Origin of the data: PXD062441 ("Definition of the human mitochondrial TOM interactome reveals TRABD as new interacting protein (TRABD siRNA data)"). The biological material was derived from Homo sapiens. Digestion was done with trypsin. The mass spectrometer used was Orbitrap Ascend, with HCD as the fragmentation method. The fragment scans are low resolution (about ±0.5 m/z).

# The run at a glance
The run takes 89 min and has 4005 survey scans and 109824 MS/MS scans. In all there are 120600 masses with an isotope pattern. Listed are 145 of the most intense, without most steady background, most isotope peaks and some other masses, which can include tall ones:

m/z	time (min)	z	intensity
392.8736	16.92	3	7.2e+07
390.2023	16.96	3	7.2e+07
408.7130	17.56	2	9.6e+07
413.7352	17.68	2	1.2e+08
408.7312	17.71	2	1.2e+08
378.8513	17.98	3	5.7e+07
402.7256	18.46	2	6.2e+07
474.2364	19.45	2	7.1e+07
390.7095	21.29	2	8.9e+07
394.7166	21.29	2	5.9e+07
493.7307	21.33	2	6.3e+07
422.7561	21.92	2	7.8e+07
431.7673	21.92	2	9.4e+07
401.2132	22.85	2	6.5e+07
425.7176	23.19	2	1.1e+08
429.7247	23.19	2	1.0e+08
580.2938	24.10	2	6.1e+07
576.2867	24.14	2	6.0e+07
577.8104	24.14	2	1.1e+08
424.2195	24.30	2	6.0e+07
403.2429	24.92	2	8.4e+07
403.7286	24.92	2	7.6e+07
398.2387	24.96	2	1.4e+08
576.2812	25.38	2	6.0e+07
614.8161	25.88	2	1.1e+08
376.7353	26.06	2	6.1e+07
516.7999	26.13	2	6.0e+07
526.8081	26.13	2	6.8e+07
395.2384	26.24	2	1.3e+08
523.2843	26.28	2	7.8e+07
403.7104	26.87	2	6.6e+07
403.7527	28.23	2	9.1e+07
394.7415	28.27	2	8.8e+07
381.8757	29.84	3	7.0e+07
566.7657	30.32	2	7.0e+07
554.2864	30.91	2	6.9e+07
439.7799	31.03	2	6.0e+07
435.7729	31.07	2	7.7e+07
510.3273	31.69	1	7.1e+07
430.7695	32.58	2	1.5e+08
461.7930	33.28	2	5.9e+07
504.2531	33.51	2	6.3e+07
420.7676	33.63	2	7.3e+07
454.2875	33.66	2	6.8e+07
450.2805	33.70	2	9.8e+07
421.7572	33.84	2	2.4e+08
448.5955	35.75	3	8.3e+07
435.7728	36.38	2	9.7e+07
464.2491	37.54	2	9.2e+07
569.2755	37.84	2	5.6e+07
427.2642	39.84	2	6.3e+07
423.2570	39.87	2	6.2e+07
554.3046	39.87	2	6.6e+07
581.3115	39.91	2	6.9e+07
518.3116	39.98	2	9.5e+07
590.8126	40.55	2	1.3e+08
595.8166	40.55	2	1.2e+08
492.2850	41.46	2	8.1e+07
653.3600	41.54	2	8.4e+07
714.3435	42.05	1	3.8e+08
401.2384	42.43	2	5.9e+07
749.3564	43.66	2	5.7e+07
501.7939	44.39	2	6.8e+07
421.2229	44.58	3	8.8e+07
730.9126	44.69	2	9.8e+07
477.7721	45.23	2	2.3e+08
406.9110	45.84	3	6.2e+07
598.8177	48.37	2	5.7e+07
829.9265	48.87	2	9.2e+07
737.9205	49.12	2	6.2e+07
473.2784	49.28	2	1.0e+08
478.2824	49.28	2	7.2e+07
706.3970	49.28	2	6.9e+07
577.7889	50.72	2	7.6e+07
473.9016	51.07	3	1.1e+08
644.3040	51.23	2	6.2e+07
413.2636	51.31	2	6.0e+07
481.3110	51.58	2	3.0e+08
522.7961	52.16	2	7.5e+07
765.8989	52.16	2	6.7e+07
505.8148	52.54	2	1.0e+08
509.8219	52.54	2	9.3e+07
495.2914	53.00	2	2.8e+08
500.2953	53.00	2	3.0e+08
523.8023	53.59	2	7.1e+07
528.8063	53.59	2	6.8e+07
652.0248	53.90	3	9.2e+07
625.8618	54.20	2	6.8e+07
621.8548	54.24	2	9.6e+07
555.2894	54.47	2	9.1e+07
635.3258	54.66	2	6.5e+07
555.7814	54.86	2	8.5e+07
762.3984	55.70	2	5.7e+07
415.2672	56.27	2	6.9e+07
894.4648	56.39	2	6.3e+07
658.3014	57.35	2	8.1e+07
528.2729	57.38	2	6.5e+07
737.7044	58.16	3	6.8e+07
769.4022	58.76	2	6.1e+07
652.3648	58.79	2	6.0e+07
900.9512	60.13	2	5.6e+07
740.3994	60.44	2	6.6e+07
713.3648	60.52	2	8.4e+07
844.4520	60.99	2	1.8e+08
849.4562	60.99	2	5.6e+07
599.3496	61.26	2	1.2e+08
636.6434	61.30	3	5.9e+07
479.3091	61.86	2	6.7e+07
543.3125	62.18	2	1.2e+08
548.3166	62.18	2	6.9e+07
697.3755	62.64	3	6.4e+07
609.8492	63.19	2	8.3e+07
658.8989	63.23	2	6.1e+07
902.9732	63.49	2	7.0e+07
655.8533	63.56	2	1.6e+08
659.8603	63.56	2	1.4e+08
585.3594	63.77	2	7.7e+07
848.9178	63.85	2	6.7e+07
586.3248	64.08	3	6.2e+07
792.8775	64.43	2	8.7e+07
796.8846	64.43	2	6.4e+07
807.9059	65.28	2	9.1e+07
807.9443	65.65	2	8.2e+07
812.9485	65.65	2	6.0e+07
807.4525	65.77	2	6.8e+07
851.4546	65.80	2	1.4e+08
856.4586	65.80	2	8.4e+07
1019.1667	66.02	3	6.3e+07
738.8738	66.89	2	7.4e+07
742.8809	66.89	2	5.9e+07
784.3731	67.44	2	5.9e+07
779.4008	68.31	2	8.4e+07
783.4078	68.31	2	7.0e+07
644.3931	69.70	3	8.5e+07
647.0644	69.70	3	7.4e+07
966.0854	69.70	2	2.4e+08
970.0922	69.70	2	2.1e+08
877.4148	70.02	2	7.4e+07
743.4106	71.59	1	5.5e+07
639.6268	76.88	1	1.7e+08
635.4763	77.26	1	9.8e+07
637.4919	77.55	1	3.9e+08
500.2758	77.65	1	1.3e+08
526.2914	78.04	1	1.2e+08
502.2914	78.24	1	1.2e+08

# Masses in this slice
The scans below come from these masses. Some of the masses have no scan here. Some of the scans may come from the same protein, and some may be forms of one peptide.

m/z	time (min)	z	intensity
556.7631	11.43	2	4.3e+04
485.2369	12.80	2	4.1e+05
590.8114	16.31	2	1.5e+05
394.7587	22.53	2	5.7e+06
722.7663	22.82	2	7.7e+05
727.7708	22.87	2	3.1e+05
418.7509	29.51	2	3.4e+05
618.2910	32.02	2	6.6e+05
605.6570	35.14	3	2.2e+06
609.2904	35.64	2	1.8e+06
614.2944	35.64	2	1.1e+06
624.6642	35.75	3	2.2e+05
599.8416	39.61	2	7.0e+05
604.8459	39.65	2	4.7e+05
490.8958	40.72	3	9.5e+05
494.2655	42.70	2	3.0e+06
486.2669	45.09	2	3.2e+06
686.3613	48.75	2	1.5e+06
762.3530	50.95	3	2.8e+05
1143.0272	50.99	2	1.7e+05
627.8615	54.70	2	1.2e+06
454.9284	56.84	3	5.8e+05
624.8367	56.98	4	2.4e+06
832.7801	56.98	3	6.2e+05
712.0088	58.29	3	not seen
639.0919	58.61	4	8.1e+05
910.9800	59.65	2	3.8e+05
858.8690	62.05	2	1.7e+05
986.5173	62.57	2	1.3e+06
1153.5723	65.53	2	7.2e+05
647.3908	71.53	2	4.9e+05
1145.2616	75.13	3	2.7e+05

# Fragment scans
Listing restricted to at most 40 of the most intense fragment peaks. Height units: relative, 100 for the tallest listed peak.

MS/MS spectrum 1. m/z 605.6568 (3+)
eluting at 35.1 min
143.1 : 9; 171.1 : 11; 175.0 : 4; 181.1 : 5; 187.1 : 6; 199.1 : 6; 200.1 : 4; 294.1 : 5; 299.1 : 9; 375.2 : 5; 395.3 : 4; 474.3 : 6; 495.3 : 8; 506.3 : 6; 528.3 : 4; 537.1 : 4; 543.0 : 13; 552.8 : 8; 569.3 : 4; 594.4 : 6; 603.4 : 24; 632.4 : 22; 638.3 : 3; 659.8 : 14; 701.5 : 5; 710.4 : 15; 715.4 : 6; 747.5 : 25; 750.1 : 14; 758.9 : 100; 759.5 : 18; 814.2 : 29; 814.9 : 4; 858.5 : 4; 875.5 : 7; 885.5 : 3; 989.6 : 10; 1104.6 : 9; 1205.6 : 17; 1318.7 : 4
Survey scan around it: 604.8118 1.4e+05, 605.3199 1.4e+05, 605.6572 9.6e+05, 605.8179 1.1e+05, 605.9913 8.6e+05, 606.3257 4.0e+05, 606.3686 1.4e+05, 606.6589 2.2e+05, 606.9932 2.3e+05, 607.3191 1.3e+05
Interpreted peaks: 175.0 is y_1 +R | 375.2 is y_3 +TV | 474.3 is y_4 +V | 632.4 is y_6 +GT | 747.5 is y_7 +D | 875.5 is y_8 +K | 989.6 is y_9 +N | 495.3 is y_9 2+ | 1104.6 is y_10 +D | 552.8 is y_10 2+ | 1205.6 is y_11 +T | 603.4 is y_11 2+ | 1318.7 is y_12 +I | 659.8 is y_12 2+ | 710.4 is y_13 2+ +T | 758.9 is y_14 2+ +P | 506.3 is y_14 3+ | 171.1 is b_2 +VA | 299.1 is b_3 +Q | 594.4 is y_11-H2O 2+ | 701.5 is y_13-H2O 2+ | 750.1 is y_14-H2O 2+ | 814.2 is y_15-H2O 2+ | 543.0 is y_15-H2O 3+ | 143.1 is a_2
Interpretation: VAQPTITDNKDGTVTVR, 0.99
Source protein: Filamin-A (FLNA, P21333)

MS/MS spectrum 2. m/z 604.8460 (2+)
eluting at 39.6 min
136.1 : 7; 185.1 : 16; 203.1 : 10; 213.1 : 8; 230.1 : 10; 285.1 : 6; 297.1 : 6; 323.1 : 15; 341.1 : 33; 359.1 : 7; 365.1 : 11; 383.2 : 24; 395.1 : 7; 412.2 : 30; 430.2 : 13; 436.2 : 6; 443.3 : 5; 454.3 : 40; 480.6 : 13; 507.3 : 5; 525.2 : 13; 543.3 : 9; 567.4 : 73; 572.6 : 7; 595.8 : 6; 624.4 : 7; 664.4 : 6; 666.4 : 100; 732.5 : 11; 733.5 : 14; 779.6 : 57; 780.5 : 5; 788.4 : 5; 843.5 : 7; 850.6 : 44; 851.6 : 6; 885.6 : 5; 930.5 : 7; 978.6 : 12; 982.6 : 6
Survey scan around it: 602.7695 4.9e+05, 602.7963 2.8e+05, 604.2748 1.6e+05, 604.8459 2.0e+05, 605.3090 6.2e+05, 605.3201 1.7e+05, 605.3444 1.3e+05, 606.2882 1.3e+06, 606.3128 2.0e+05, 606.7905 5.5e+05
Interpreted peaks: 185.1 is y_1 +R[+10.0083] | 383.2 is y_3 +PT | 454.3 is y_4 +A | 567.4 is y_5 +L | 666.4 is y_6 +V | 779.6 is y_7 +L | 850.6 is y_8 +A | 978.6 is y_9 +Q | 359.1 is b_3 +ETQ | 430.2 is b_4 +A | 543.3 is b_5 +L | 365.1 is y_3-H2O | 436.2 is y_4-H2O | 213.1 is b_2-H2O | 341.1 is b_3-H2O | 412.2 is b_4-H2O | 525.2 is b_5-H2O | 624.4 is b_6-H2O | 203.1 is a_2 | 595.8 is p-H2O 2+ | 780.5 is y_7 isotope | 851.6 is y_8 isotope
Interpretation: ETQALVLAPTR[+10.0083], 0.99
Source protein: Eukaryotic initiation factor 4A-II (EIF4A2, Q14240)

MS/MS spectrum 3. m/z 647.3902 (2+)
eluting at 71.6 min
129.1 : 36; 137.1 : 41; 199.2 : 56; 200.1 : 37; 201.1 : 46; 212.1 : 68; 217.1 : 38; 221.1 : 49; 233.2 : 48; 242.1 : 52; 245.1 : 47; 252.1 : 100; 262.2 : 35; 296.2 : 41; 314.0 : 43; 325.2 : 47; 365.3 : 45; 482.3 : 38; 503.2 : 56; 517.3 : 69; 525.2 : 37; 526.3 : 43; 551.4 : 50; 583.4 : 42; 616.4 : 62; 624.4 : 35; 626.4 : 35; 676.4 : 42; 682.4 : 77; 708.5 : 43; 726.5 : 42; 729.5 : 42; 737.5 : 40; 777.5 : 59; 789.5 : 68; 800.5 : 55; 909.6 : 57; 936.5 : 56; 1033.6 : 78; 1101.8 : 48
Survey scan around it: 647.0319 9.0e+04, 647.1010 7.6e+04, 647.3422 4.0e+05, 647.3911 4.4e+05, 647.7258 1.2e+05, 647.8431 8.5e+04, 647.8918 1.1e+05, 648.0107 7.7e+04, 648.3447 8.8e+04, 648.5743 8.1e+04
Interpreted peaks: 526.3 is y_4 | 583.4 is y_5 +G | 682.4 is y_6 +V | 909.6 is y_8 +NI | 201.1 is b_2 +IS | 482.3 is b_5-NH3
Interpretation: ISALNIVGDLLR[+10.0083], 0.80
Source protein: Nuclear distribution protein nudE homolog 1 (NDE1, Q9NXR1) (or a close relative), if the peptide is right

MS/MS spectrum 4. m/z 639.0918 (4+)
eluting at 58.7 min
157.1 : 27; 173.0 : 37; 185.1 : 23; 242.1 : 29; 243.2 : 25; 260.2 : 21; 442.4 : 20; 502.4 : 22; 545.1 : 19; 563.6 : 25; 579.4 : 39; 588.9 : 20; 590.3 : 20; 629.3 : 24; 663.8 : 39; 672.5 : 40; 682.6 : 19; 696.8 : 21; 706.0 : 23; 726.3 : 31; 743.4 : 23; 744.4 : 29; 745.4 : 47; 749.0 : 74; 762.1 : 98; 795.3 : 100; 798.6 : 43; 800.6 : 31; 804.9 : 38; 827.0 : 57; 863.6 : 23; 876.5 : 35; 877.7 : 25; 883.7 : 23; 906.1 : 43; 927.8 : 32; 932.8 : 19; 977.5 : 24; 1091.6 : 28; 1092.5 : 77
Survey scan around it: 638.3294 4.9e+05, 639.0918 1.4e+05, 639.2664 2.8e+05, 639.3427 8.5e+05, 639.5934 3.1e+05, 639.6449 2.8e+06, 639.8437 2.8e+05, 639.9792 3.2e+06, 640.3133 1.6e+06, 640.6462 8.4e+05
Interpreted peaks: nothing assigned
Interpretation: unknown

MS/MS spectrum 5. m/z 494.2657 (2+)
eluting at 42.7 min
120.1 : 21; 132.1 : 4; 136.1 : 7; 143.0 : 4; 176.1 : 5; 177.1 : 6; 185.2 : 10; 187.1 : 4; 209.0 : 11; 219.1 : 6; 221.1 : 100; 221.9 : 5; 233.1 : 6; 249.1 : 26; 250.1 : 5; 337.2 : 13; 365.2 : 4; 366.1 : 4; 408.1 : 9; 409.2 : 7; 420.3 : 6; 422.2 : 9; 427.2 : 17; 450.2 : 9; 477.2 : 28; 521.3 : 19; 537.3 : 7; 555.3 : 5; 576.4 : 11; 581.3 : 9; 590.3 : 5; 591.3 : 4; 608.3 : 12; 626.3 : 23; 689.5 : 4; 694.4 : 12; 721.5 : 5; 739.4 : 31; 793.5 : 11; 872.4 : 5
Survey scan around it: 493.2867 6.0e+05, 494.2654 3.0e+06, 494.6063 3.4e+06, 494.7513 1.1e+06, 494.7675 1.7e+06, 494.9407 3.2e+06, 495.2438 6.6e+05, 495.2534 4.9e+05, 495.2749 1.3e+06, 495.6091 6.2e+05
Interpreted peaks: 132.1 is y_1 +L | 219.1 is y_2 +S | 427.2 is y_4 +HA | 555.3 is y_5 +Q | 626.3 is y_6 +A | 739.4 is y_7 +L | 249.1 is b_2 +TF | 537.3 is y_5-H2O | 608.3 is y_6-H2O | 721.5 is y_7-H2O | 221.1 is a_2 | 120.1 is immonium F
Interpretation: TFLAQHASL, 0.99
Source protein: Transcription and mRNA export factor ENY2 (ENY2, Q9NPA8)

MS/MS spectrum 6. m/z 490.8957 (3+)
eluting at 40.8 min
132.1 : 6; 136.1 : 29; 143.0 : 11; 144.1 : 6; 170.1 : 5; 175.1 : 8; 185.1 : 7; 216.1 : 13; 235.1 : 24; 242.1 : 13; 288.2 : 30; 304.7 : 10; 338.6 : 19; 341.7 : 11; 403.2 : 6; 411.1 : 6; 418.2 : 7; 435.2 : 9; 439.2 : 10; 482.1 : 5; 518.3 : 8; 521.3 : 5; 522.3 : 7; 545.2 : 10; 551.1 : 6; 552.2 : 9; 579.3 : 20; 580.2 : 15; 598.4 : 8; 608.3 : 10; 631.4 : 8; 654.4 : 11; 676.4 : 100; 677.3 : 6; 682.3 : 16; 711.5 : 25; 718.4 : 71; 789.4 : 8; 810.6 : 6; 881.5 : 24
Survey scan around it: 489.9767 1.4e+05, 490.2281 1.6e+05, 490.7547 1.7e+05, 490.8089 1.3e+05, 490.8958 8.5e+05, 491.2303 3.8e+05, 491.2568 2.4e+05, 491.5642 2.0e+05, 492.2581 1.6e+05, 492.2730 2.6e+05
Interpreted peaks: 175.1 is y_1 +R | 435.2 is y_3 +PY | 522.3 is y_4 +S | 579.3 is y_5 +G | 676.4 is y_6 +P | 338.6 is y_6 2+ | 789.4 is y_7 +I | 545.2 is b_4 | 682.3 is b_5 +H | 341.7 is b_5 2+ | 418.2 is y_3-NH3 | 216.1 is a_1 | 136.1 is immonium Y | 677.3 is y_6 isotope
Interpretation: [+57.0215]-WGDEHIPGSPYR, 0.75
Source protein: Filamin-A (FLNA, P21333), if the peptide is right

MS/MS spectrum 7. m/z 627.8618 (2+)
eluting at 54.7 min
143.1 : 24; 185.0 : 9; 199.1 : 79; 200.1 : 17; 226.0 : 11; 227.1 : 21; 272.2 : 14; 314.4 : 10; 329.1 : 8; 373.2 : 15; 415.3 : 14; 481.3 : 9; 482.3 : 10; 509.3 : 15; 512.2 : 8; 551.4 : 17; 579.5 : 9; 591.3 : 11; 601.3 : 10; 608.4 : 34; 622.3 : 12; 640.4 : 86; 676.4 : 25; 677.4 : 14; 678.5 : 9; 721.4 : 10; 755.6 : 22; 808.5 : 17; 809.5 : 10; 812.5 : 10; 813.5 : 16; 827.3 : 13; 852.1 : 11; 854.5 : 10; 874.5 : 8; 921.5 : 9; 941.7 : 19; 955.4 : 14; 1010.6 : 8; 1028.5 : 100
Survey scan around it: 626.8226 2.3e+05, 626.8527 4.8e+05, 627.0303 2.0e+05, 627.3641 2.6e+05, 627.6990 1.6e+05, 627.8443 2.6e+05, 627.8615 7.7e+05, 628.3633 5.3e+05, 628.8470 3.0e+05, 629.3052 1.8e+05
Interpreted peaks: 415.3 is y_3 +FLK[+8.0142] | 640.4 is y_5 +PQ | 755.6 is y_6 +D | 854.5 is y_7 +V | 941.7 is y_8 +S | 1028.5 is y_9 +S | 227.1 is b_2 +LI | 314.4 is b_3 +S | 1010.6 is y_9-H2O | 482.3 is b_5-H2O | 199.1 is a_2 | 373.2 is a_4
Interpretation: LISSVDPQFLK[+8.0142], 0.99
Source protein: Protein PBDC1 (PBDC1, Q9BVG4)

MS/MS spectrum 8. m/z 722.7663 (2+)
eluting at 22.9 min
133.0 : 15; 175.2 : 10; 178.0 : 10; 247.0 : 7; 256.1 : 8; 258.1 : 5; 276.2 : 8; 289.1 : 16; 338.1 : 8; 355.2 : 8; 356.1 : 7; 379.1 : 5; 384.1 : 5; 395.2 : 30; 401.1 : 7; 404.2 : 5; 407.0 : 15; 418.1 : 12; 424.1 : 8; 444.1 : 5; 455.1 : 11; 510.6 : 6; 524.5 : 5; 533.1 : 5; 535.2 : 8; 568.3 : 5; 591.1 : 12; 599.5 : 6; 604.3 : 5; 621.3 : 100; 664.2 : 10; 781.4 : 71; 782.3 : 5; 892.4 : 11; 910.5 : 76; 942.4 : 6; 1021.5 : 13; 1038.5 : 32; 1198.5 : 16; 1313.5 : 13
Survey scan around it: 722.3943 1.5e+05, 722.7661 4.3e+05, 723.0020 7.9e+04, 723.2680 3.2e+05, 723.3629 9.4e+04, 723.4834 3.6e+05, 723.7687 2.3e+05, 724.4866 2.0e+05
Interpreted peaks: 175.2 is y_1 +R | 338.1 is y_2 +Y | 395.2 is y_3 +G | 621.3 is y_5 +PE | 781.4 is y_6 +C[+57.0215] | 910.5 is y_7 +E | 1038.5 is y_8 +Q | 1198.5 is y_9 +C[+57.0215] | 1313.5 is y_10 +D | 247.0 is b_2 +MD | 407.0 is b_3 +C[+57.0215] | 535.2 is b_4 +Q | 664.2 is b_5 +E | 604.3 is y_5-NH3 | 892.4 is y_7-H2O | 1021.5 is y_8-NH3 | 379.1 is a_3 | 782.3 is y_6 isotope
Interpretation: MDC[+57.0215]QEC[+57.0215]PEGYR, 0.99
Source protein: Filamin-A (FLNA, P21333)

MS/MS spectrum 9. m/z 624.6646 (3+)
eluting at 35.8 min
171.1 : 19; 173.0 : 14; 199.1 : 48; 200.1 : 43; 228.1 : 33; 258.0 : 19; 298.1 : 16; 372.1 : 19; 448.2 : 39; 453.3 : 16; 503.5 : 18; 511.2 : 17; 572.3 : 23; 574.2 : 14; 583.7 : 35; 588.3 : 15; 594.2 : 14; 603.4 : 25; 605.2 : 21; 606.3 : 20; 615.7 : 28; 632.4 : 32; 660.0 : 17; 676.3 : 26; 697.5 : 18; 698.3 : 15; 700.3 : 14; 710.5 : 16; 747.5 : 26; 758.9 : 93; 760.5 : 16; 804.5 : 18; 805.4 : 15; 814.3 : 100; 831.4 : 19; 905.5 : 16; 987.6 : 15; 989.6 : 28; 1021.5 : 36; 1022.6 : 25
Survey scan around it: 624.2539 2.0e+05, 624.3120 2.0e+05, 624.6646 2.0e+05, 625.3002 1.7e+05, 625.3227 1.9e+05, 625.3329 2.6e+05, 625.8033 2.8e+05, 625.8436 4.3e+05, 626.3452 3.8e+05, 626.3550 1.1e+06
Against scan 1, this peptide measures about 57.02 Da heavier. The peaks in common include that scan's y_6, y_7, y_9, y_11 2+, y_12 2+, y_13 2+ and y_14 2+. Moved by the same mass: that scan's b_2 to 228.1.
Interpreted peaks: 632.4 is y_6 | 747.5 is y_7 +D | 989.6 is y_9 +NK | 603.4 is y_11 2+ +TD | 660.0 is y_12 2+ +I | 710.5 is y_13 2+ +T | 758.9 is y_14 2+ +P | 228.1 is b_2 +[+57.0215]-VA | 453.3 is b_4 +QP | 700.3 is b_13 2+
Interpretation: [+57.0215]-VAQPTITDNKDGTVTVR, 0.65
Source protein: Filamin-A (FLNA, P21333), if the peptide is right

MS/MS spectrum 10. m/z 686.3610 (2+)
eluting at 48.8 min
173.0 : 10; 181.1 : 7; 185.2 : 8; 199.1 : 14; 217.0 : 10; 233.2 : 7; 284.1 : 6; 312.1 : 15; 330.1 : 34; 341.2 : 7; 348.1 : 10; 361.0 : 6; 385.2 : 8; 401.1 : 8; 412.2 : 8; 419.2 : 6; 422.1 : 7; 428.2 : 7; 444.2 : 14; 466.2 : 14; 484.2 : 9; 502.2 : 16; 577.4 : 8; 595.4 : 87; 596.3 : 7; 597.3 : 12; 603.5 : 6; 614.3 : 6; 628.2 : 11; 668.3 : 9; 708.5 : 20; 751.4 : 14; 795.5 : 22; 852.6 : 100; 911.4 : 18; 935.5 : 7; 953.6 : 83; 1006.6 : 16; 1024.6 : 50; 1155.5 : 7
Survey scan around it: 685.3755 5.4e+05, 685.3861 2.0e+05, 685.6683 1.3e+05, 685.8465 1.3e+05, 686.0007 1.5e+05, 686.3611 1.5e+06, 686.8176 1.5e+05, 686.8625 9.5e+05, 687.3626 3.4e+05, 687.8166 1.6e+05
Interpreted peaks: 185.2 is y_1 +R[+10.0083] | 284.1 is y_2 +V | 385.2 is y_3 +T | 595.4 is y_5 +PI | 708.5 is y_6 +I | 795.5 is y_7 +S | 852.6 is y_8 +G | 953.6 is y_9 +T | 1024.6 is y_10 +A | 217.0 is b_2 +ES | 348.1 is b_3 +M | 419.2 is b_4 +A | 935.5 is y_9-H2O | 1006.6 is y_10-H2O | 199.1 is b_2-H2O | 330.1 is b_3-H2O | 401.1 is b_4-H2O | 502.2 is b_5-H2O | 577.4 is y_5-H2O or b_6 | 596.3 is y_5 isotope
Interpretation: ESMATGSIPITVR[+10.0083], 0.99
Source protein: DNA replication licensing factor MCM2 (MCM2, P49736)

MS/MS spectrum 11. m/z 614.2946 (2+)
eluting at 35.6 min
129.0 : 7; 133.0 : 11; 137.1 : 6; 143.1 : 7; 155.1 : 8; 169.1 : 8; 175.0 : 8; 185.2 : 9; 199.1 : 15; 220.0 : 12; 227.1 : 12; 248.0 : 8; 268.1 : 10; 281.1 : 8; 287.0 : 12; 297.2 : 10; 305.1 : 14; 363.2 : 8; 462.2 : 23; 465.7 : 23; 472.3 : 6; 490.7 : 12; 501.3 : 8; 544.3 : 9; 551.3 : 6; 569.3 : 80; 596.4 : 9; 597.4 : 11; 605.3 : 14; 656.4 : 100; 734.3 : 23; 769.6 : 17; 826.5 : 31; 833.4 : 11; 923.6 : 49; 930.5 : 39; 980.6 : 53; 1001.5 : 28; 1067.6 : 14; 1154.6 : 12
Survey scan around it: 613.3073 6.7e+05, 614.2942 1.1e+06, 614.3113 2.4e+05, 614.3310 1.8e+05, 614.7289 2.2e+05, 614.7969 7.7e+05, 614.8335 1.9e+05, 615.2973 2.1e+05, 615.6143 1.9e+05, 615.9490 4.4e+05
Interpreted peaks: 185.2 is y_1 +R[+10.0083] | 472.3 is y_4 +GMV | 569.3 is y_5 +P | 656.4 is y_6 +S | 769.6 is y_7 +L | 826.5 is y_8 +G | 923.6 is y_9 +P | 462.2 is y_9 2+ | 980.6 is y_10 +G | 490.7 is y_10 2+ | 1067.6 is y_11 +S | 248.0 is b_2 +C[+57.0215]S | 305.1 is b_3 +G | 551.3 is y_5-H2O | 287.0 is b_3-H2O | 133.0 is a_1 | 544.3 is a_6 | 605.3 is p-H2O 2+
Interpretation: C[+57.0215]SGPGLSPGMVR[+10.0083], 0.99
Source protein: Filamin-A (FLNA, P21333)

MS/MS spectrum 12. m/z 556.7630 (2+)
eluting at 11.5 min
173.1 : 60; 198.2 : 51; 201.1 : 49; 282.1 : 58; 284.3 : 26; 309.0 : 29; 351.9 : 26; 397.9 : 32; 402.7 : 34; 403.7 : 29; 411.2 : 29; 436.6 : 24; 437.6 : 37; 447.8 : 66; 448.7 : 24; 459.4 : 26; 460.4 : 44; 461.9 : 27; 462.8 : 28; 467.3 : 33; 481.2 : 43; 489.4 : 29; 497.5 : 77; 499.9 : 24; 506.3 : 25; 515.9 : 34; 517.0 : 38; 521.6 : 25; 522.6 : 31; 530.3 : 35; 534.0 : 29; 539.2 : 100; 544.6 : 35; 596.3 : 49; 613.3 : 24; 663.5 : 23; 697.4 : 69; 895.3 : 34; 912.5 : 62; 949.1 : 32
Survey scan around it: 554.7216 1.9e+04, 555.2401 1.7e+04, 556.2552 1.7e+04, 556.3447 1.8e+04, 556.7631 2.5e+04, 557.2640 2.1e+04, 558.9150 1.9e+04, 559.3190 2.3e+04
Interpreted peaks: 282.1 is y_2 +PR[+10.0083] | 411.2 is y_3 +E | 539.2 is y_4 +Q | 596.3 is y_5 +G | 697.4 is y_6 +T | 912.5 is y_8 +TN | 201.1 is b_2 +AE | 173.1 is a_2
Interpretation: AETNTGQEPR[+10.0083], 0.99
Source protein: Serine--tRNA ligase, mitochondrial (SARS2, Q9NP81)

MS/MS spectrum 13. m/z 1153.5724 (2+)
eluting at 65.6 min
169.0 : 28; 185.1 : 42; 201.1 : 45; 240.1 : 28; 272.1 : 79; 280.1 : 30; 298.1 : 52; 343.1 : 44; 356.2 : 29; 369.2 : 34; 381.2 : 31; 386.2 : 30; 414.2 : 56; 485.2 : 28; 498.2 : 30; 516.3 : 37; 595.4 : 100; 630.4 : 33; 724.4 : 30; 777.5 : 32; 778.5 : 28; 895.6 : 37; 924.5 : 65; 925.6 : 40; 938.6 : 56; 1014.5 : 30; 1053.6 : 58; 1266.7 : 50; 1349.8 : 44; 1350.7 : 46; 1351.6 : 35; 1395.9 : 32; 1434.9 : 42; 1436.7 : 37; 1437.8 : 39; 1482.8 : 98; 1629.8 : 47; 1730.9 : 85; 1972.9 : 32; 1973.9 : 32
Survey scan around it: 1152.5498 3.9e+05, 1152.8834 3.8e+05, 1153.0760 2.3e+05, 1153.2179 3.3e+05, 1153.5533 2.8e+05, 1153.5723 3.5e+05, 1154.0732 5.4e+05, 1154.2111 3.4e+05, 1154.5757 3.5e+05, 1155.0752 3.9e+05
Interpreted peaks: 185.1 is y_1 +R[+10.0083] | 272.1 is y_2 +S | 498.2 is y_4 +II | 595.4 is y_5 +P | 724.4 is y_6 +E | 938.6 is y_8 +LT | 1053.6 is y_9 +D | 1266.7 is y_11 +NV | 1395.9 is y_12 +E | 1482.8 is y_13 +S | 1629.8 is y_14 +F | 1730.9 is y_15 +T | 1014.5 is y_18 2+ +PSL
Interpretation: YDPSLTFSENVDLTEPIISR[+10.0083], 0.99
Source protein: DNA replication licensing factor MCM2 (MCM2, P49736)

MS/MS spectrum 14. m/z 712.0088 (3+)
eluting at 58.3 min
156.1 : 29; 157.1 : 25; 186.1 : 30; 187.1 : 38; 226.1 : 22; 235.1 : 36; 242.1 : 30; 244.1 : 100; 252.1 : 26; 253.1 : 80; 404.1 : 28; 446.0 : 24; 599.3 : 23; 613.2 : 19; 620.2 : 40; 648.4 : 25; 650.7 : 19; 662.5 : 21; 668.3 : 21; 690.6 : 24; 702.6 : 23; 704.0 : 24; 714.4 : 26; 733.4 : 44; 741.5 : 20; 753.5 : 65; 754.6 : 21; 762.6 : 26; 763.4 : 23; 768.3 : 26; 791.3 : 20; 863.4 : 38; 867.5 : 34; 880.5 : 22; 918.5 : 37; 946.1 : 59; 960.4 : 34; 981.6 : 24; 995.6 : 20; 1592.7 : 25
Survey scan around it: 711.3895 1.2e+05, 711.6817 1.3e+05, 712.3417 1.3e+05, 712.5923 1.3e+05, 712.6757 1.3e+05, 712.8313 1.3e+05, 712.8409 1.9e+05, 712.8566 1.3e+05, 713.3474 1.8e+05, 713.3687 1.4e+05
Interpreted peaks: 244.1 is y_2 +PK | 762.6 is y_6 | 863.4 is y_7 +T | 613.2 is y_10 2+ +TFI | 768.3 is y_12 2+ +YF | 918.5 is y_15 2+ +GDE | 650.7 is y_16 3+ +I | 186.1 is b_1 +[+57.0215]-K | 946.1 is b_15 2+ | 226.1 is y_2-H2O
Interpretation: [+57.0215]-KIGDEYFTFITDC[+57.0215]KDPK, 0.65; else K[+57.0215]IGDEYFTFITDC[+57.0215]KDPK, 0.10
Source protein: T-complex protein 1 subunit gamma (CCT3, P49368), if the peptide is right

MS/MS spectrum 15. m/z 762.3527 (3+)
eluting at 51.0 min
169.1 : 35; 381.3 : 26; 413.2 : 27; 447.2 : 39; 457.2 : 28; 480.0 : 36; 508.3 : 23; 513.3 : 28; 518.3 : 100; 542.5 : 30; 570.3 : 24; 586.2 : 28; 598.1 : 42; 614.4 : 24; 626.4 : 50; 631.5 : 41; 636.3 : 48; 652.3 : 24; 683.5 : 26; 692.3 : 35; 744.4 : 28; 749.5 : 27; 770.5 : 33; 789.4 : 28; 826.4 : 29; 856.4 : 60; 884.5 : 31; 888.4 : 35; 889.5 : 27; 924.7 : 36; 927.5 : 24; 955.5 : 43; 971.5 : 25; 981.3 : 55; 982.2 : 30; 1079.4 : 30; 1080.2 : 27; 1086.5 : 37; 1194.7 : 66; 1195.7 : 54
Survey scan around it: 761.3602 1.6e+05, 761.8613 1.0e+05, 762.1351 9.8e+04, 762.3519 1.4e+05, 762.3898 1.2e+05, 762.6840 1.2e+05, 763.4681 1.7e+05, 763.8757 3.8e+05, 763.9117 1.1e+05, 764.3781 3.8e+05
Interpreted peaks: 513.3 is y_4 | 626.4 is y_5 +I | 856.4 is y_7 +TE | 955.5 is y_8 +V | 981.3 is y_17 2+ | 508.3 is b_5 | 636.3 is b_7 +GA | 749.5 is b_8 +L | 381.3 is y_3-NH3
Interpretation: VHSPSGALEEC[+57.0215]YVTEIDQDK[+8.0142], 0.90
Source protein: Filamin-A (FLNA, P21333)

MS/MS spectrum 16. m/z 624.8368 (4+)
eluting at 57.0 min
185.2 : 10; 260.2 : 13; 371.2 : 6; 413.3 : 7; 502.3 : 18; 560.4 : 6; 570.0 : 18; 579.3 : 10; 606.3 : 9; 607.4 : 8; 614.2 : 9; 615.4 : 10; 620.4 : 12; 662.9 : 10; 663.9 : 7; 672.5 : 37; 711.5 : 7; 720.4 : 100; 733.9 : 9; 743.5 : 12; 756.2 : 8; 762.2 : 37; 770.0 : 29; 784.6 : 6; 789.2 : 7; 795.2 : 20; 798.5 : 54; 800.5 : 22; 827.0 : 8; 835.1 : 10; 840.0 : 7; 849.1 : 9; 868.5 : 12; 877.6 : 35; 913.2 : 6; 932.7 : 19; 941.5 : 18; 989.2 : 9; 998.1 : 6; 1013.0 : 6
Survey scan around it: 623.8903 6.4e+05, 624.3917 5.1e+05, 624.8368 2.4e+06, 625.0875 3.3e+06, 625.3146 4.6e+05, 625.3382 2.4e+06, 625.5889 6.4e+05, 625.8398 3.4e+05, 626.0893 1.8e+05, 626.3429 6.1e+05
Interpreted peaks: 260.2 is y_2 +IK | 502.3 is y_4 +LE | 615.4 is y_5 +L | 672.5 is y_6 +G | 743.5 is y_7 +A | 800.5 is y_8 +G | 762.2 is y_21 3+ | 795.2 is y_22 3+ +V | 662.9 is b_11 2+ | 720.4 is b_12 2+ +D | 770.0 is b_13 2+ +V | 798.5 is b_14 2+ +G | 849.1 is b_15 2+ +T | 877.6 is b_16 2+ +G | 913.2 is b_17 2+ +A | 998.1 is b_19 2+ +GL | 371.2 is y_3-H2O | 711.5 is b_12-H2O 2+ | 840.0 is b_15-H2O 2+ | 868.5 is b_16-H2O 2+ | 932.7 is b_18-H2O 2+ | 989.2 is b_19-H2O 2+ | 185.2 is a_2 | 941.5 is b_18 2+ or y_10-NH3 | 620.4 is p-H2O 4+
Interpretation: IVSRPEELREDDVGTGAGLLEIK, 0.99
Source protein: T-complex protein 1 subunit gamma (CCT3, P49368)

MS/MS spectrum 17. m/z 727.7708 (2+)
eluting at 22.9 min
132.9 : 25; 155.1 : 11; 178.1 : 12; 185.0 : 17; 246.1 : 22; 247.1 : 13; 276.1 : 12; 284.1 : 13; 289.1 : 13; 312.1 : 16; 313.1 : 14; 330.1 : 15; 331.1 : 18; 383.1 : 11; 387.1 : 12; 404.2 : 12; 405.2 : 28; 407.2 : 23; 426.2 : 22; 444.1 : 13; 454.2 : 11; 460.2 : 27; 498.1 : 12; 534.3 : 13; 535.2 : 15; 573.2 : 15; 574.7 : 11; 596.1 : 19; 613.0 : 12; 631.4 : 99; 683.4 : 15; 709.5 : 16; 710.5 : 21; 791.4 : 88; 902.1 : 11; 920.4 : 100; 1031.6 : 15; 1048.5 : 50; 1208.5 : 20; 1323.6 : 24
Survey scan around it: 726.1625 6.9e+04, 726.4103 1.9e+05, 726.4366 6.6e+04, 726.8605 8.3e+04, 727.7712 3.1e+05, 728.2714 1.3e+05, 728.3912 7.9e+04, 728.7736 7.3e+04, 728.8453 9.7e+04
Against scan 8, the neutral mass is about 10.01 Da heavier. Recurring here: that scan's b_2, b_3 and b_4. Shifted by that mass: scan 8's y_1 to 185.0, y_3 to 405.2, y_5 to 631.4, y_6 to 791.4, y_7 to 920.4.
Interpreted peaks: 185.0 is y_1 +R[+10.0083] | 405.2 is y_3 +GY | 534.3 is y_4 +E | 631.4 is y_5 +P | 791.4 is y_6 +C[+57.0215] | 920.4 is y_7 +E | 1048.5 is y_8 +Q | 1208.5 is y_9 +C[+57.0215] | 1323.6 is y_10 +D | 247.1 is b_2 +MD | 407.2 is b_3 +C[+57.0215] | 535.2 is b_4 +Q | 331.1 is y_2-NH3
Interpretation: MDC[+57.0215]QEC[+57.0215]PEGYR[+10.0083], 0.99
Source protein: Filamin-A (FLNA, P21333)

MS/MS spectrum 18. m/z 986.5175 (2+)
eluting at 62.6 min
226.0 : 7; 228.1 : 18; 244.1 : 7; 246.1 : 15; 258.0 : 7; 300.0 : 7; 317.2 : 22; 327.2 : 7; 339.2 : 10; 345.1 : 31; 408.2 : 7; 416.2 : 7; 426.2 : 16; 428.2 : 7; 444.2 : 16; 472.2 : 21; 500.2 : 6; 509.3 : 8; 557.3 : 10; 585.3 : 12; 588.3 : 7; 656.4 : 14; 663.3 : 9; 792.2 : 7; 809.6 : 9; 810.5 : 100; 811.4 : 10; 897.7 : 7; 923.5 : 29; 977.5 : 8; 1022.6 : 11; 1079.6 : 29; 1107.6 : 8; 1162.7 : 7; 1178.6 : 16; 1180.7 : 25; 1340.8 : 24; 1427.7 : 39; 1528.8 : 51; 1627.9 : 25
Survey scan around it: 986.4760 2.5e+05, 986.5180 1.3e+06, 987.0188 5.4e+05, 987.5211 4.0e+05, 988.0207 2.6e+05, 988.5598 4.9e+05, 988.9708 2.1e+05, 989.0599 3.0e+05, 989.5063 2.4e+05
Interpreted peaks: 472.2 is y_4 | 585.3 is y_5 +L | 810.5 is y_7 +PQ | 923.5 is y_8 +L | 1022.6 is y_9 +V | 1079.6 is y_10 +G | 1180.7 is y_11 +T | 1340.8 is y_12 +C[+57.0215] | 1427.7 is y_13 +S | 1528.8 is y_14 +T | 1627.9 is y_15 +V | 246.1 is b_3 +TSG | 345.1 is b_4 +V | 444.2 is b_5 +V | 792.2 is b_8 +TSC[+57.0215] | 228.1 is b_3-H2O | 327.2 is b_4-H2O | 426.2 is b_5-H2O | 317.2 is a_4 | 416.2 is a_5 | 977.5 is p-H2O 2+ | 811.4 is y_7 isotope
Interpretation: TSGVVTSC[+57.0215]TGVLPQLSMVK[+8.0142], 0.99
Source protein: DNA replication licensing factor MCM2 (MCM2, P49736)

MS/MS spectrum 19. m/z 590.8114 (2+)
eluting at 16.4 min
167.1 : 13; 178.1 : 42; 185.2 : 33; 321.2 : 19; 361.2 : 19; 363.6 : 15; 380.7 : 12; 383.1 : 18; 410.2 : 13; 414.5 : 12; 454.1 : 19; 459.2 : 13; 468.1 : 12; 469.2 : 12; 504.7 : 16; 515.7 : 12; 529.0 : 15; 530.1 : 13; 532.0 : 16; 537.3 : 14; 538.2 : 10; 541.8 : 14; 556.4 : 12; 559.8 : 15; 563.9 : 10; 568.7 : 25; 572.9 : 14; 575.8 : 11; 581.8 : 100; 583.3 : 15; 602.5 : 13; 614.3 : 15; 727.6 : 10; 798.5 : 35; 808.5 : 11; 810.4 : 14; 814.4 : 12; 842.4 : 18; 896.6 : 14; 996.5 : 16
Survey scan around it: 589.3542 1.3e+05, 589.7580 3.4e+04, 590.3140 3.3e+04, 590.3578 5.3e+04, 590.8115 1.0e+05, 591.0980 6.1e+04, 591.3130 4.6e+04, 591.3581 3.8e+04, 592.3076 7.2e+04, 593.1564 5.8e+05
Interpreted peaks: 185.2 is y_1 +R[+10.0083] | 614.3 is y_6 | 798.5 is y_8 +AL | 383.1 is b_3 +R[+10.0083]TD | 842.4 is b_8 | 996.5 is b_10 +PG | 167.1 is y_1-H2O | 321.2 is y_3-H2O | 814.4 is a_8 | 581.8 is p-H2O 2+
Interpretation: R[+10.0083]TDALTSSPGR[+10.0083], 0.99
Source protein: DNA replication licensing factor MCM2 (MCM2, P49736)

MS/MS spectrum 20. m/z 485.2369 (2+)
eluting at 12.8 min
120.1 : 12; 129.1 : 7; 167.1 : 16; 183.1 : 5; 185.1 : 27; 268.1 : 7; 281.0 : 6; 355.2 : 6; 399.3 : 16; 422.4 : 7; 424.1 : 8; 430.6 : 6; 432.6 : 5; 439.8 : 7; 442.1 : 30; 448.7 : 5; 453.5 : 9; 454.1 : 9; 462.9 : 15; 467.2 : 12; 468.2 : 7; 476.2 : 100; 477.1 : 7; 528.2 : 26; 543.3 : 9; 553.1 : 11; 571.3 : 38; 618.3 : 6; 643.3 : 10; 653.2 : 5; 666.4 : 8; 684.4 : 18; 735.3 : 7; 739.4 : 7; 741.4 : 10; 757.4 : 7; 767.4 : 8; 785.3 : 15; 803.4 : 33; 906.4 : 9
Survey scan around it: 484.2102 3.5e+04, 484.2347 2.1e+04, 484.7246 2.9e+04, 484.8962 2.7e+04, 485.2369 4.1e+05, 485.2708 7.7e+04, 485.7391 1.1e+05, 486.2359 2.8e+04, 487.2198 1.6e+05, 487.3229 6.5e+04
Interpreted peaks: 185.1 is y_1 +R[+10.0083] | 399.3 is y_3 +LT | 528.2 is y_4 +E | 643.3 is y_5 +D | 803.4 is y_6 +C[+57.0215] | 442.1 is b_3 +R[+10.0083]C[+57.0215]D | 571.3 is b_4 +E | 684.4 is b_5 +L | 785.3 is b_6 +T | 167.1 is y_1-H2O | 268.1 is y_2-H2O | 424.1 is b_3-H2O | 553.1 is b_4-H2O | 767.4 is b_6-H2O | 757.4 is a_6 | 476.2 is p-H2O 2+
Interpretation: R[+10.0083]C[+57.0215]DELTR[+10.0083], 0.99
Source protein: Probable ATP-dependent RNA helicase DDX5 (DDX5, P17844)

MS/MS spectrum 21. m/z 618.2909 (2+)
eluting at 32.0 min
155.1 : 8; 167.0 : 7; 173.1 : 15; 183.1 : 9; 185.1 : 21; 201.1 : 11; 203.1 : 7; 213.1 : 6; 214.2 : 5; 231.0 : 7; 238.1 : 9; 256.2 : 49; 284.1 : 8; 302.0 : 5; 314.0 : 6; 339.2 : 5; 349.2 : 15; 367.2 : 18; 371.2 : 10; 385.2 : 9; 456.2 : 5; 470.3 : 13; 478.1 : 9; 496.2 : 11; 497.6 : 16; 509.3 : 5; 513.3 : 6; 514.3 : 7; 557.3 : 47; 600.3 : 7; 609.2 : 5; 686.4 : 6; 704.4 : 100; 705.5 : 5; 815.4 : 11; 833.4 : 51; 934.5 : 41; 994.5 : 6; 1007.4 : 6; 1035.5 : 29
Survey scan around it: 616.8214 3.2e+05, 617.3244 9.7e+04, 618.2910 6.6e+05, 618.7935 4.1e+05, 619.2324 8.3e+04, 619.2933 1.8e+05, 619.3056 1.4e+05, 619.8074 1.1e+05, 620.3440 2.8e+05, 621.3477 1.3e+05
Interpreted peaks: 185.1 is y_1 +R[+10.0083] | 256.2 is y_2 +A | 371.2 is y_3 +D | 470.3 is y_4 +V | 557.3 is y_5 +S | 704.4 is y_6 +F | 833.4 is y_7 +E | 934.5 is y_8 +T | 1035.5 is y_9 +T | 201.1 is b_2 +EA | 302.0 is b_3 +T | 238.1 is y_2-H2O | 686.4 is y_6-H2O | 815.4 is y_7-H2O | 509.3 is y_9-H2O 2+ | 183.1 is b_2-H2O | 284.1 is b_3-H2O | 385.2 is b_4-H2O | 514.3 is b_5-H2O | 173.1 is a_2 | 609.2 is p-H2O 2+ | 705.5 is y_6 isotope
Interpretation: EATTEFSVDAR[+10.0083], 0.99
Source protein: Filamin-A (FLNA, P21333)

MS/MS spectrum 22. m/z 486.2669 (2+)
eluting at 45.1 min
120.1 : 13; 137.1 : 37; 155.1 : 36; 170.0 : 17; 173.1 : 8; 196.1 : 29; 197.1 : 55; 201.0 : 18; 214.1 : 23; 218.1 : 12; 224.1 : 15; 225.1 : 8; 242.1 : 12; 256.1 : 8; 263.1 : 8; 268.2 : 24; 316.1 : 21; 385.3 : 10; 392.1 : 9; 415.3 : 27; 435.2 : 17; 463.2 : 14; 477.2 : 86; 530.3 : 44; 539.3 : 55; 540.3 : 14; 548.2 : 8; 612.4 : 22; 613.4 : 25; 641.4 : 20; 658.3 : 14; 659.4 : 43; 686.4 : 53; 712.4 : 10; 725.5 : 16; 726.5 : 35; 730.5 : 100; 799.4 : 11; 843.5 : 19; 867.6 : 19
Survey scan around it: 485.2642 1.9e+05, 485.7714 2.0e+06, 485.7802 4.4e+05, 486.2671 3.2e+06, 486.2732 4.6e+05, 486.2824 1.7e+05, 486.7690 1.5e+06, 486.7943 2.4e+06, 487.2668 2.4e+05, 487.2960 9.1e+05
Interpreted peaks: 155.1 is y_1 +K[+8.0142] | 268.2 is y_2 +L | 415.3 is y_3 +F | 530.3 is y_4 +D | 659.4 is y_5 +E | 730.5 is y_6 +A | 843.5 is y_7 +L | 242.1 is b_2 +QL | 137.1 is y_1-H2O | 641.4 is y_5-H2O | 712.4 is y_6-H2O | 224.1 is b_2-H2O | 539.3 is b_5-H2O | 686.4 is b_6-H2O | 799.4 is b_7-H2O | 214.1 is a_2 | 477.2 is p-H2O 2+ | 120.1 is immonium F
Interpretation: QLAEDFLK[+8.0142], 0.99
Source protein: Probable ATP-dependent RNA helicase DDX5 (DDX5, P17844)

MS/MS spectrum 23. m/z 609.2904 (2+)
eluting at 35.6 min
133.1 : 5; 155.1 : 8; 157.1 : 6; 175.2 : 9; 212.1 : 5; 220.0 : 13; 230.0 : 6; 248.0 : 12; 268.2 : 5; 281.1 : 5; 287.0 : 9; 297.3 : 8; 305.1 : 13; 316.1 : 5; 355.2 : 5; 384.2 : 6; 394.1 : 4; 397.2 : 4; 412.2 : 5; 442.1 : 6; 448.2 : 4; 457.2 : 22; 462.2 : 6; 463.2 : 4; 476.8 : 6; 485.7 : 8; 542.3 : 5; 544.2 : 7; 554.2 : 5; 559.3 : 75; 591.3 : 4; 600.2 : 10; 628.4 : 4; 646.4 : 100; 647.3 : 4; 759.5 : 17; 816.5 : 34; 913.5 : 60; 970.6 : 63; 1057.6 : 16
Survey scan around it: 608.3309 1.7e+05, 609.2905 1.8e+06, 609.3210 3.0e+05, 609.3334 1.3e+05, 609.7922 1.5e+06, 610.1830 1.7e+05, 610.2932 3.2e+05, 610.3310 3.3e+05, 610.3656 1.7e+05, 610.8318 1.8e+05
Against scan 11, the neutral mass is about 10.01 Da lighter. Recurring here: scan 11's b_2 and b_3. Moved by the same mass: scan 11's y_1 to 175.2, y_4 to 462.2, y_5 to 559.3, y_6 to 646.4, y_7 to 759.5.
Interpreted peaks: 175.2 is y_1 +R | 462.2 is y_4 +GMV | 559.3 is y_5 +P | 646.4 is y_6 +S | 759.5 is y_7 +L | 816.5 is y_8 +G | 913.5 is y_9 +P | 457.2 is y_9 2+ | 970.6 is y_10 +G | 485.7 is y_10 2+ | 1057.6 is y_11 +S | 248.0 is b_2 +C[+57.0215]S | 305.1 is b_3 +G | 157.1 is y_1-H2O | 542.3 is y_5-NH3 | 628.4 is y_6-H2O | 476.8 is y_10-H2O 2+ | 230.0 is b_2-H2O | 287.0 is b_3-H2O | 384.2 is b_4-H2O | 133.1 is a_1 | 220.0 is a_2 | 544.2 is a_6 | 600.2 is p-H2O 2+ | 647.3 is y_6 isotope
Interpretation: C[+57.0215]SGPGLSPGMVR, 0.99
Source protein: Filamin-A (FLNA, P21333)

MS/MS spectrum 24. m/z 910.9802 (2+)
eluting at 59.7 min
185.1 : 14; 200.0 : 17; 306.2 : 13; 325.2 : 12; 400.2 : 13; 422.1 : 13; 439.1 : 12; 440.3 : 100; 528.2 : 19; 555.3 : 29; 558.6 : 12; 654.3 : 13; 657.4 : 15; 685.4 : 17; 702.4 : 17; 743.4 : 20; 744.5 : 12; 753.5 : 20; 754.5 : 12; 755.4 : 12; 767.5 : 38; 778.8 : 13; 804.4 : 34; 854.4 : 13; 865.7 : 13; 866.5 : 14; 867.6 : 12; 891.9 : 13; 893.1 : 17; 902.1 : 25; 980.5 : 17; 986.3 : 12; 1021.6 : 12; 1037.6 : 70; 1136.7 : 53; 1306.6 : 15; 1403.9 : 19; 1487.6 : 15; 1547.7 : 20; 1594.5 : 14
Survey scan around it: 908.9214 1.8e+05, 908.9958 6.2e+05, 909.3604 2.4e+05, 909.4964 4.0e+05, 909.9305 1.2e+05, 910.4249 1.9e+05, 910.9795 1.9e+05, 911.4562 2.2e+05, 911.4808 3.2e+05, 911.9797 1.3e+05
Interpreted peaks: 185.1 is y_1 +R[+10.0083] | 440.3 is y_4 +PSA | 555.3 is y_5 +D | 654.3 is y_6 +V | 767.5 is y_7 +L | 866.5 is y_8 +V | 980.5 is y_9 +N | 1037.6 is y_10 +G | 1136.7 is y_11 +V | 1306.6 is y_13 +GI | 1403.9 is y_14 +P | 702.4 is y_14 2+ | 854.4 is y_17 2+ +C[+57.0215]SG | 685.4 is b_7 | 325.2 is y_3-H2O | 400.2 is b_4-H2O | 657.4 is a_7 | 1547.7 is y_16 or b_16-H2O | 902.1 is p-H2O 2+
Interpretation: LC[+57.0215]SGPGIVGNVLVDPSAR[+10.0083], 0.99
Source protein: Mannose-1-phosphate guanylyltransferase catalytic subunit beta (GMPPB, Q9Y5P6)

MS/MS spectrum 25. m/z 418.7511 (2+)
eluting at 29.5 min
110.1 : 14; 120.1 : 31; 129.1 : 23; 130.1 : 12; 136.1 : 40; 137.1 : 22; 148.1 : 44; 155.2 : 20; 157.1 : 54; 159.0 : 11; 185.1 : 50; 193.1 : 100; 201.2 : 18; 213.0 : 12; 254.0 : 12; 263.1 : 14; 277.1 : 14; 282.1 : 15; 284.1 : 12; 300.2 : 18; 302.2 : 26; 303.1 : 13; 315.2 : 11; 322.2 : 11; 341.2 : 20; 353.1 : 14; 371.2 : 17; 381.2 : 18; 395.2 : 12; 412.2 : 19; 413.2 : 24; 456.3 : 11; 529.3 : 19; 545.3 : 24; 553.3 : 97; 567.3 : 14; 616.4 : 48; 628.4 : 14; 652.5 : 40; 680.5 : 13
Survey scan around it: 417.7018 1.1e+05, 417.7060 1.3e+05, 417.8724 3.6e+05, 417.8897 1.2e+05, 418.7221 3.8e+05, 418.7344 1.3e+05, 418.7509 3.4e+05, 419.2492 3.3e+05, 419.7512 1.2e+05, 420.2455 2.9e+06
Interpreted peaks: 155.2 is y_1 +K[+8.0142] | 254.0 is y_2 +V | 341.2 is y_3 +S | 456.3 is y_4 +D | 553.3 is y_5 +P | 277.1 is y_5 2+ | 652.5 is y_6 +V | 185.1 is b_2 +AL | 284.1 is b_3 +V | 381.2 is b_4 +P | 157.1 is a_2
Interpretation: ALVPDSVK[+8.0142], 0.99
Source protein: Transcription and mRNA export factor ENY2 (ENY2, Q9NPA8)

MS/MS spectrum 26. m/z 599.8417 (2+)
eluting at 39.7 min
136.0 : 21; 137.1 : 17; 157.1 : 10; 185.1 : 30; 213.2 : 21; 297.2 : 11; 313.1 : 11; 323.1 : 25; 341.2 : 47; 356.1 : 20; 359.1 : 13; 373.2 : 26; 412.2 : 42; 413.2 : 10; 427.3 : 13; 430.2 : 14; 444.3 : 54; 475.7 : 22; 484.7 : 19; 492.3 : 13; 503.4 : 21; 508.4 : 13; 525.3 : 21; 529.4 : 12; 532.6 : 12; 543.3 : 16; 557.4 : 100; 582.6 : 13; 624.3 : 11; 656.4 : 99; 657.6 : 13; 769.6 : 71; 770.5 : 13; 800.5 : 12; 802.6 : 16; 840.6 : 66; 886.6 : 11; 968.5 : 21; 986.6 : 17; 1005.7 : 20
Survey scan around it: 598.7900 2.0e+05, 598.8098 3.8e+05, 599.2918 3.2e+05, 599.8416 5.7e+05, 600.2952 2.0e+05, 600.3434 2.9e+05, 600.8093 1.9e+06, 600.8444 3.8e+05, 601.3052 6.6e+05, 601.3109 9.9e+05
Relative to scan 2, the neutral mass is about 10.01 Da lighter. The peaks in common include that scan's b_3, b_4 and b_5. Moved by the same mass: scan 2's y_3 to 373.2, y_4 to 444.3, y_5 to 557.4, y_6 to 656.4, y_7 to 769.6.
Interpreted peaks: 373.2 is y_3 +PTR | 444.3 is y_4 +A | 557.4 is y_5 +L | 656.4 is y_6 +V | 769.6 is y_7 +L | 840.6 is y_8 +A | 968.5 is y_9 +Q | 359.1 is b_3 +ETQ | 430.2 is b_4 +A | 543.3 is b_5 +L | 157.1 is y_1-H2O | 356.1 is y_3-NH3 | 427.3 is y_4-NH3 | 213.2 is b_2-H2O | 341.2 is b_3-H2O | 412.2 is b_4-H2O | 525.3 is b_5-H2O | 624.3 is b_6-H2O | 657.6 is y_6 isotope | 770.5 is y_7 isotope
Interpretation: ETQALVLAPTR, 0.99
Source protein: Eukaryotic initiation factor 4A-II (EIF4A2, Q14240)

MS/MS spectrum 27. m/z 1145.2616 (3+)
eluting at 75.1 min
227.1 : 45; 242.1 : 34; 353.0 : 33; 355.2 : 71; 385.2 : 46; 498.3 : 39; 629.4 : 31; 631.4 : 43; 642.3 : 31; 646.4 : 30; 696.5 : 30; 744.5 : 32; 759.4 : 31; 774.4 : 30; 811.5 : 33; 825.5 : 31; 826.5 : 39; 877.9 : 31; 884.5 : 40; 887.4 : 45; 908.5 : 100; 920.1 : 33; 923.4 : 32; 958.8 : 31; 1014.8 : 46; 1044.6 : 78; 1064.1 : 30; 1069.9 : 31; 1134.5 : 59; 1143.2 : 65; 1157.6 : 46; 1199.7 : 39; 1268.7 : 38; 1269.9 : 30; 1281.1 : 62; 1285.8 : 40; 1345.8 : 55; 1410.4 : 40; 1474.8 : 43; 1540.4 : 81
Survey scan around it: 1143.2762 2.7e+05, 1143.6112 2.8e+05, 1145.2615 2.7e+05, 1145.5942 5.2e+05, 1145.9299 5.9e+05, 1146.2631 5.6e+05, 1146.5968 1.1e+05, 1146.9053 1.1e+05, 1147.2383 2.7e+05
Interpreted peaks: 385.2 is y_3 +TEK[+8.0142] | 498.3 is y_4 +I | 696.5 is y_6 +VV | 811.5 is y_7 +D | 908.5 is y_8 +P | 1044.6 is y_9 +K[+8.0142] | 1157.6 is y_10 +L | 1285.8 is y_11 +Q | 958.8 is y_16 2+ | 1014.8 is y_17 2+ +L | 1143.2 is y_19 2+ +QQ | 1199.7 is y_20 2+ +I | 1281.1 is y_21 2+ +Y | 1345.8 is y_22 2+ +E | 1410.4 is y_23 2+ +E | 1474.8 is y_24 2+ +E | 1540.4 is y_25 2+ +M | 1069.9 is y_26 3+ +Q | 227.1 is b_2 +IL | 355.2 is b_3 +Q | 744.5 is b_6 +MEE
Interpretation: ILQMEEEYIQQLC[+57.0215]EDIIQLK[+8.0142]PDVVITEK[+8.0142], 0.99
Source protein: T-complex protein 1 subunit gamma (CCT3, P49368)

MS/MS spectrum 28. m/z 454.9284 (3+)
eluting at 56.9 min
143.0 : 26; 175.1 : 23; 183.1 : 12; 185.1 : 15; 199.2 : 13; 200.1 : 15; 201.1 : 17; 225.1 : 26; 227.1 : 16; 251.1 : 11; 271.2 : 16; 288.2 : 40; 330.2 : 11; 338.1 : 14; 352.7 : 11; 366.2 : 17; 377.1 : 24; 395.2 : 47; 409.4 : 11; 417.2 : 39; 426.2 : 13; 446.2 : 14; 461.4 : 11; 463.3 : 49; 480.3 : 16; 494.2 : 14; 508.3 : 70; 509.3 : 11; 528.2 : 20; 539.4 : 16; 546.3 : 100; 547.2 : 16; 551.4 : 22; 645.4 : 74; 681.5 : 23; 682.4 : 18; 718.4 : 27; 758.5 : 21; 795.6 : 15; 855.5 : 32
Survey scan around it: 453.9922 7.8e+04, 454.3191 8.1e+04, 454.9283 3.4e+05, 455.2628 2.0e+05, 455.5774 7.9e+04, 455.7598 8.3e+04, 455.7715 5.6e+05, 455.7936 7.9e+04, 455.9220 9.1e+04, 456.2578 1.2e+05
Interpreted peaks: 175.1 is y_1 +R | 288.2 is y_2 +L | 417.2 is y_3 +E | 546.3 is y_4 +E | 645.4 is y_5 +V | 758.5 is y_6 +L | 855.5 is y_7 +P | 395.2 is b_3 +[+57.0215]-ISH | 508.3 is b_4 +L | 718.4 is b_6 +PL | 409.4 is b_7 2+ +V | 271.2 is y_2-NH3 | 377.1 is b_3-H2O | 143.0 is a_1 | 480.3 is a_4 | 509.3 is b_4 isotope | 547.2 is y_4 isotope
Interpretation: [+57.0215]-ISHLPLVEELR, 0.60; else ISH[+57.0215]LPLVEELR, 0.10
Source protein: DNA replication licensing factor MCM2 (MCM2, P49736), if the peptide is right

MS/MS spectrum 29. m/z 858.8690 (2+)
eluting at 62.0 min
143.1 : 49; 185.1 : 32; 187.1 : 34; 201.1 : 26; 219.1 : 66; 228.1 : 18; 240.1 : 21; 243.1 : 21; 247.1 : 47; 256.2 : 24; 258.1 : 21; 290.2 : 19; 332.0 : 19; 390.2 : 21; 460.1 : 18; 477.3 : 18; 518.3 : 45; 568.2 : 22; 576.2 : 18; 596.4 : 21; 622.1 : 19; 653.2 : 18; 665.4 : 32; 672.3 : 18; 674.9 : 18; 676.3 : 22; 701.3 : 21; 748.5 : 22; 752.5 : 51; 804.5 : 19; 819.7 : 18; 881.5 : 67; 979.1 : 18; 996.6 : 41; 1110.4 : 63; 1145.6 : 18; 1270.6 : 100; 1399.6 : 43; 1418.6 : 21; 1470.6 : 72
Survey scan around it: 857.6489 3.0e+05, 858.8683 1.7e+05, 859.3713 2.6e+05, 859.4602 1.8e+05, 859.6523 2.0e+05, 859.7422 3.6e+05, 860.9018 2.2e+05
Interpreted peaks: 185.1 is y_1 +R[+10.0083] | 332.0 is y_2 +F | 518.3 is y_3 +W | 665.4 is y_4 +F | 752.5 is y_5 +S | 881.5 is y_6 +E | 996.6 is y_7 +D | 1110.4 is y_8 +N | 1270.6 is y_9 +C[+57.0215] | 1399.6 is y_10 +E | 1470.6 is y_11 +A | 247.1 is b_2 +VF | 219.1 is a_2 | 290.2 is a_3
Interpretation: VFAEC[+57.0215]NDESFWFR[+10.0083], 0.99
Source protein: OCIA domain-containing protein 1 (OCIAD1, Q9NX40)

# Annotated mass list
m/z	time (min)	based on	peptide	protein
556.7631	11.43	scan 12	AETNTGQEPR[+10.0083]	SARS2
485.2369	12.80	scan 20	R[+10.0083]C[+57.0215]DELTR[+10.0083]	DDX5
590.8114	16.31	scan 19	R[+10.0083]TDALTSSPGR[+10.0083]	MCM2
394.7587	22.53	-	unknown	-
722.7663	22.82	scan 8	MDC[+57.0215]QEC[+57.0215]PEGYR	FLNA
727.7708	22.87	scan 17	MDC[+57.0215]QEC[+57.0215]PEGYR[+10.0083]	FLNA
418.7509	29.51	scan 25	ALVPDSVK[+8.0142]	ENY2
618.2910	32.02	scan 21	EATTEFSVDAR[+10.0083]	FLNA
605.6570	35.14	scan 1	VAQPTITDNKDGTVTVR	FLNA
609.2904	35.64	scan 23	C[+57.0215]SGPGLSPGMVR	FLNA
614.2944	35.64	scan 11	C[+57.0215]SGPGLSPGMVR[+10.0083]	FLNA
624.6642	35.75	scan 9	[+57.0215]-VAQPTITDNKDGTVTVR (uncertain)	FLNA, if the peptide is right
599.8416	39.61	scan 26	ETQALVLAPTR	EIF4A2
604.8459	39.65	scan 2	ETQALVLAPTR[+10.0083]	EIF4A2
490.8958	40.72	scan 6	[+57.0215]-WGDEHIPGSPYR (uncertain)	FLNA, if the peptide is right
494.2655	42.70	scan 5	TFLAQHASL	ENY2
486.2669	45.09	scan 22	QLAEDFLK[+8.0142]	DDX5
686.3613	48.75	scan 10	ESMATGSIPITVR[+10.0083]	MCM2
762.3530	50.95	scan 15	VHSPSGALEEC[+57.0215]YVTEIDQDK[+8.0142]	FLNA
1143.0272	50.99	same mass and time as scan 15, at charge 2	VHSPSGALEEC[+57.0215]YVTEIDQDK[+8.0142]	FLNA
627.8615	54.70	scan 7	LISSVDPQFLK[+8.0142]	PBDC1
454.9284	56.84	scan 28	[+57.0215]-ISHLPLVEELR (uncertain)	MCM2, if the peptide is right
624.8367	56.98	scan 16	IVSRPEELREDDVGTGAGLLEIK	CCT3
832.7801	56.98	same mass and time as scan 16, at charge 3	IVSRPEELREDDVGTGAGLLEIK	CCT3
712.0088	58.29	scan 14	[+57.0215]-KIGDEYFTFITDC[+57.0215]KDPK (uncertain)	CCT3, if the peptide is right
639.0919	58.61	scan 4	unknown	-
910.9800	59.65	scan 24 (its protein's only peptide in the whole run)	LC[+57.0215]SGPGIVGNVLVDPSAR[+10.0083]	GMPPB (rests on one peptide)
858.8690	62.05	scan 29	VFAEC[+57.0215]NDESFWFR[+10.0083]	OCIAD1
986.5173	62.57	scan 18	TSGVVTSC[+57.0215]TGVLPQLSMVK[+8.0142]	MCM2
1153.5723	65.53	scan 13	YDPSLTFSENVDLTEPIISR[+10.0083]	MCM2
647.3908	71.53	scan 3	ISALNIVGDLLR[+10.0083] (uncertain)	NDE1 (or a close relative), if the peptide is right
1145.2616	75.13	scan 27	ILQMEEEYIQQLC[+57.0215]EDIIQLK[+8.0142]PDVVITEK[+8.0142]	CCT3

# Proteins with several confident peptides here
- Scans 1, 8, 11, 15, 17, 21 and 23: 5 peptides of Filamin-A (FLNA, P21333). These scans cover residues 1273-1283, 1453-1464, 1815-1831, 2368-2387 and 2474-2484 of its 2647 residues. Scans 6 and 9 may belong here too.
- Scans 5 and 25: 2 peptides of Transcription and mRNA export factor ENY2 (ENY2, Q9NPA8). These scans cover residues 77-84 and 93-101 of its 101 residues.
- Scans 10, 13, 18 and 19: 4 peptides of DNA replication licensing factor MCM2 (MCM2, P49736). These scans cover residues 34-44, 308-326, 637-656 and 753-765 of its 904 residues. Scan 28 may belong here too.
- Scans 16 and 27: 2 peptides of T-complex protein 1 subunit gamma (CCT3, P49368). These scans cover residues 267-294 and 331-353 of its 545 residues. Scan 14 may belong here too.
- Scans 20 and 22: 2 peptides of Probable ATP-dependent RNA helicase DDX5 (DDX5, P17844). These scans cover residues 288-295 and 353-359 of its 614 residues.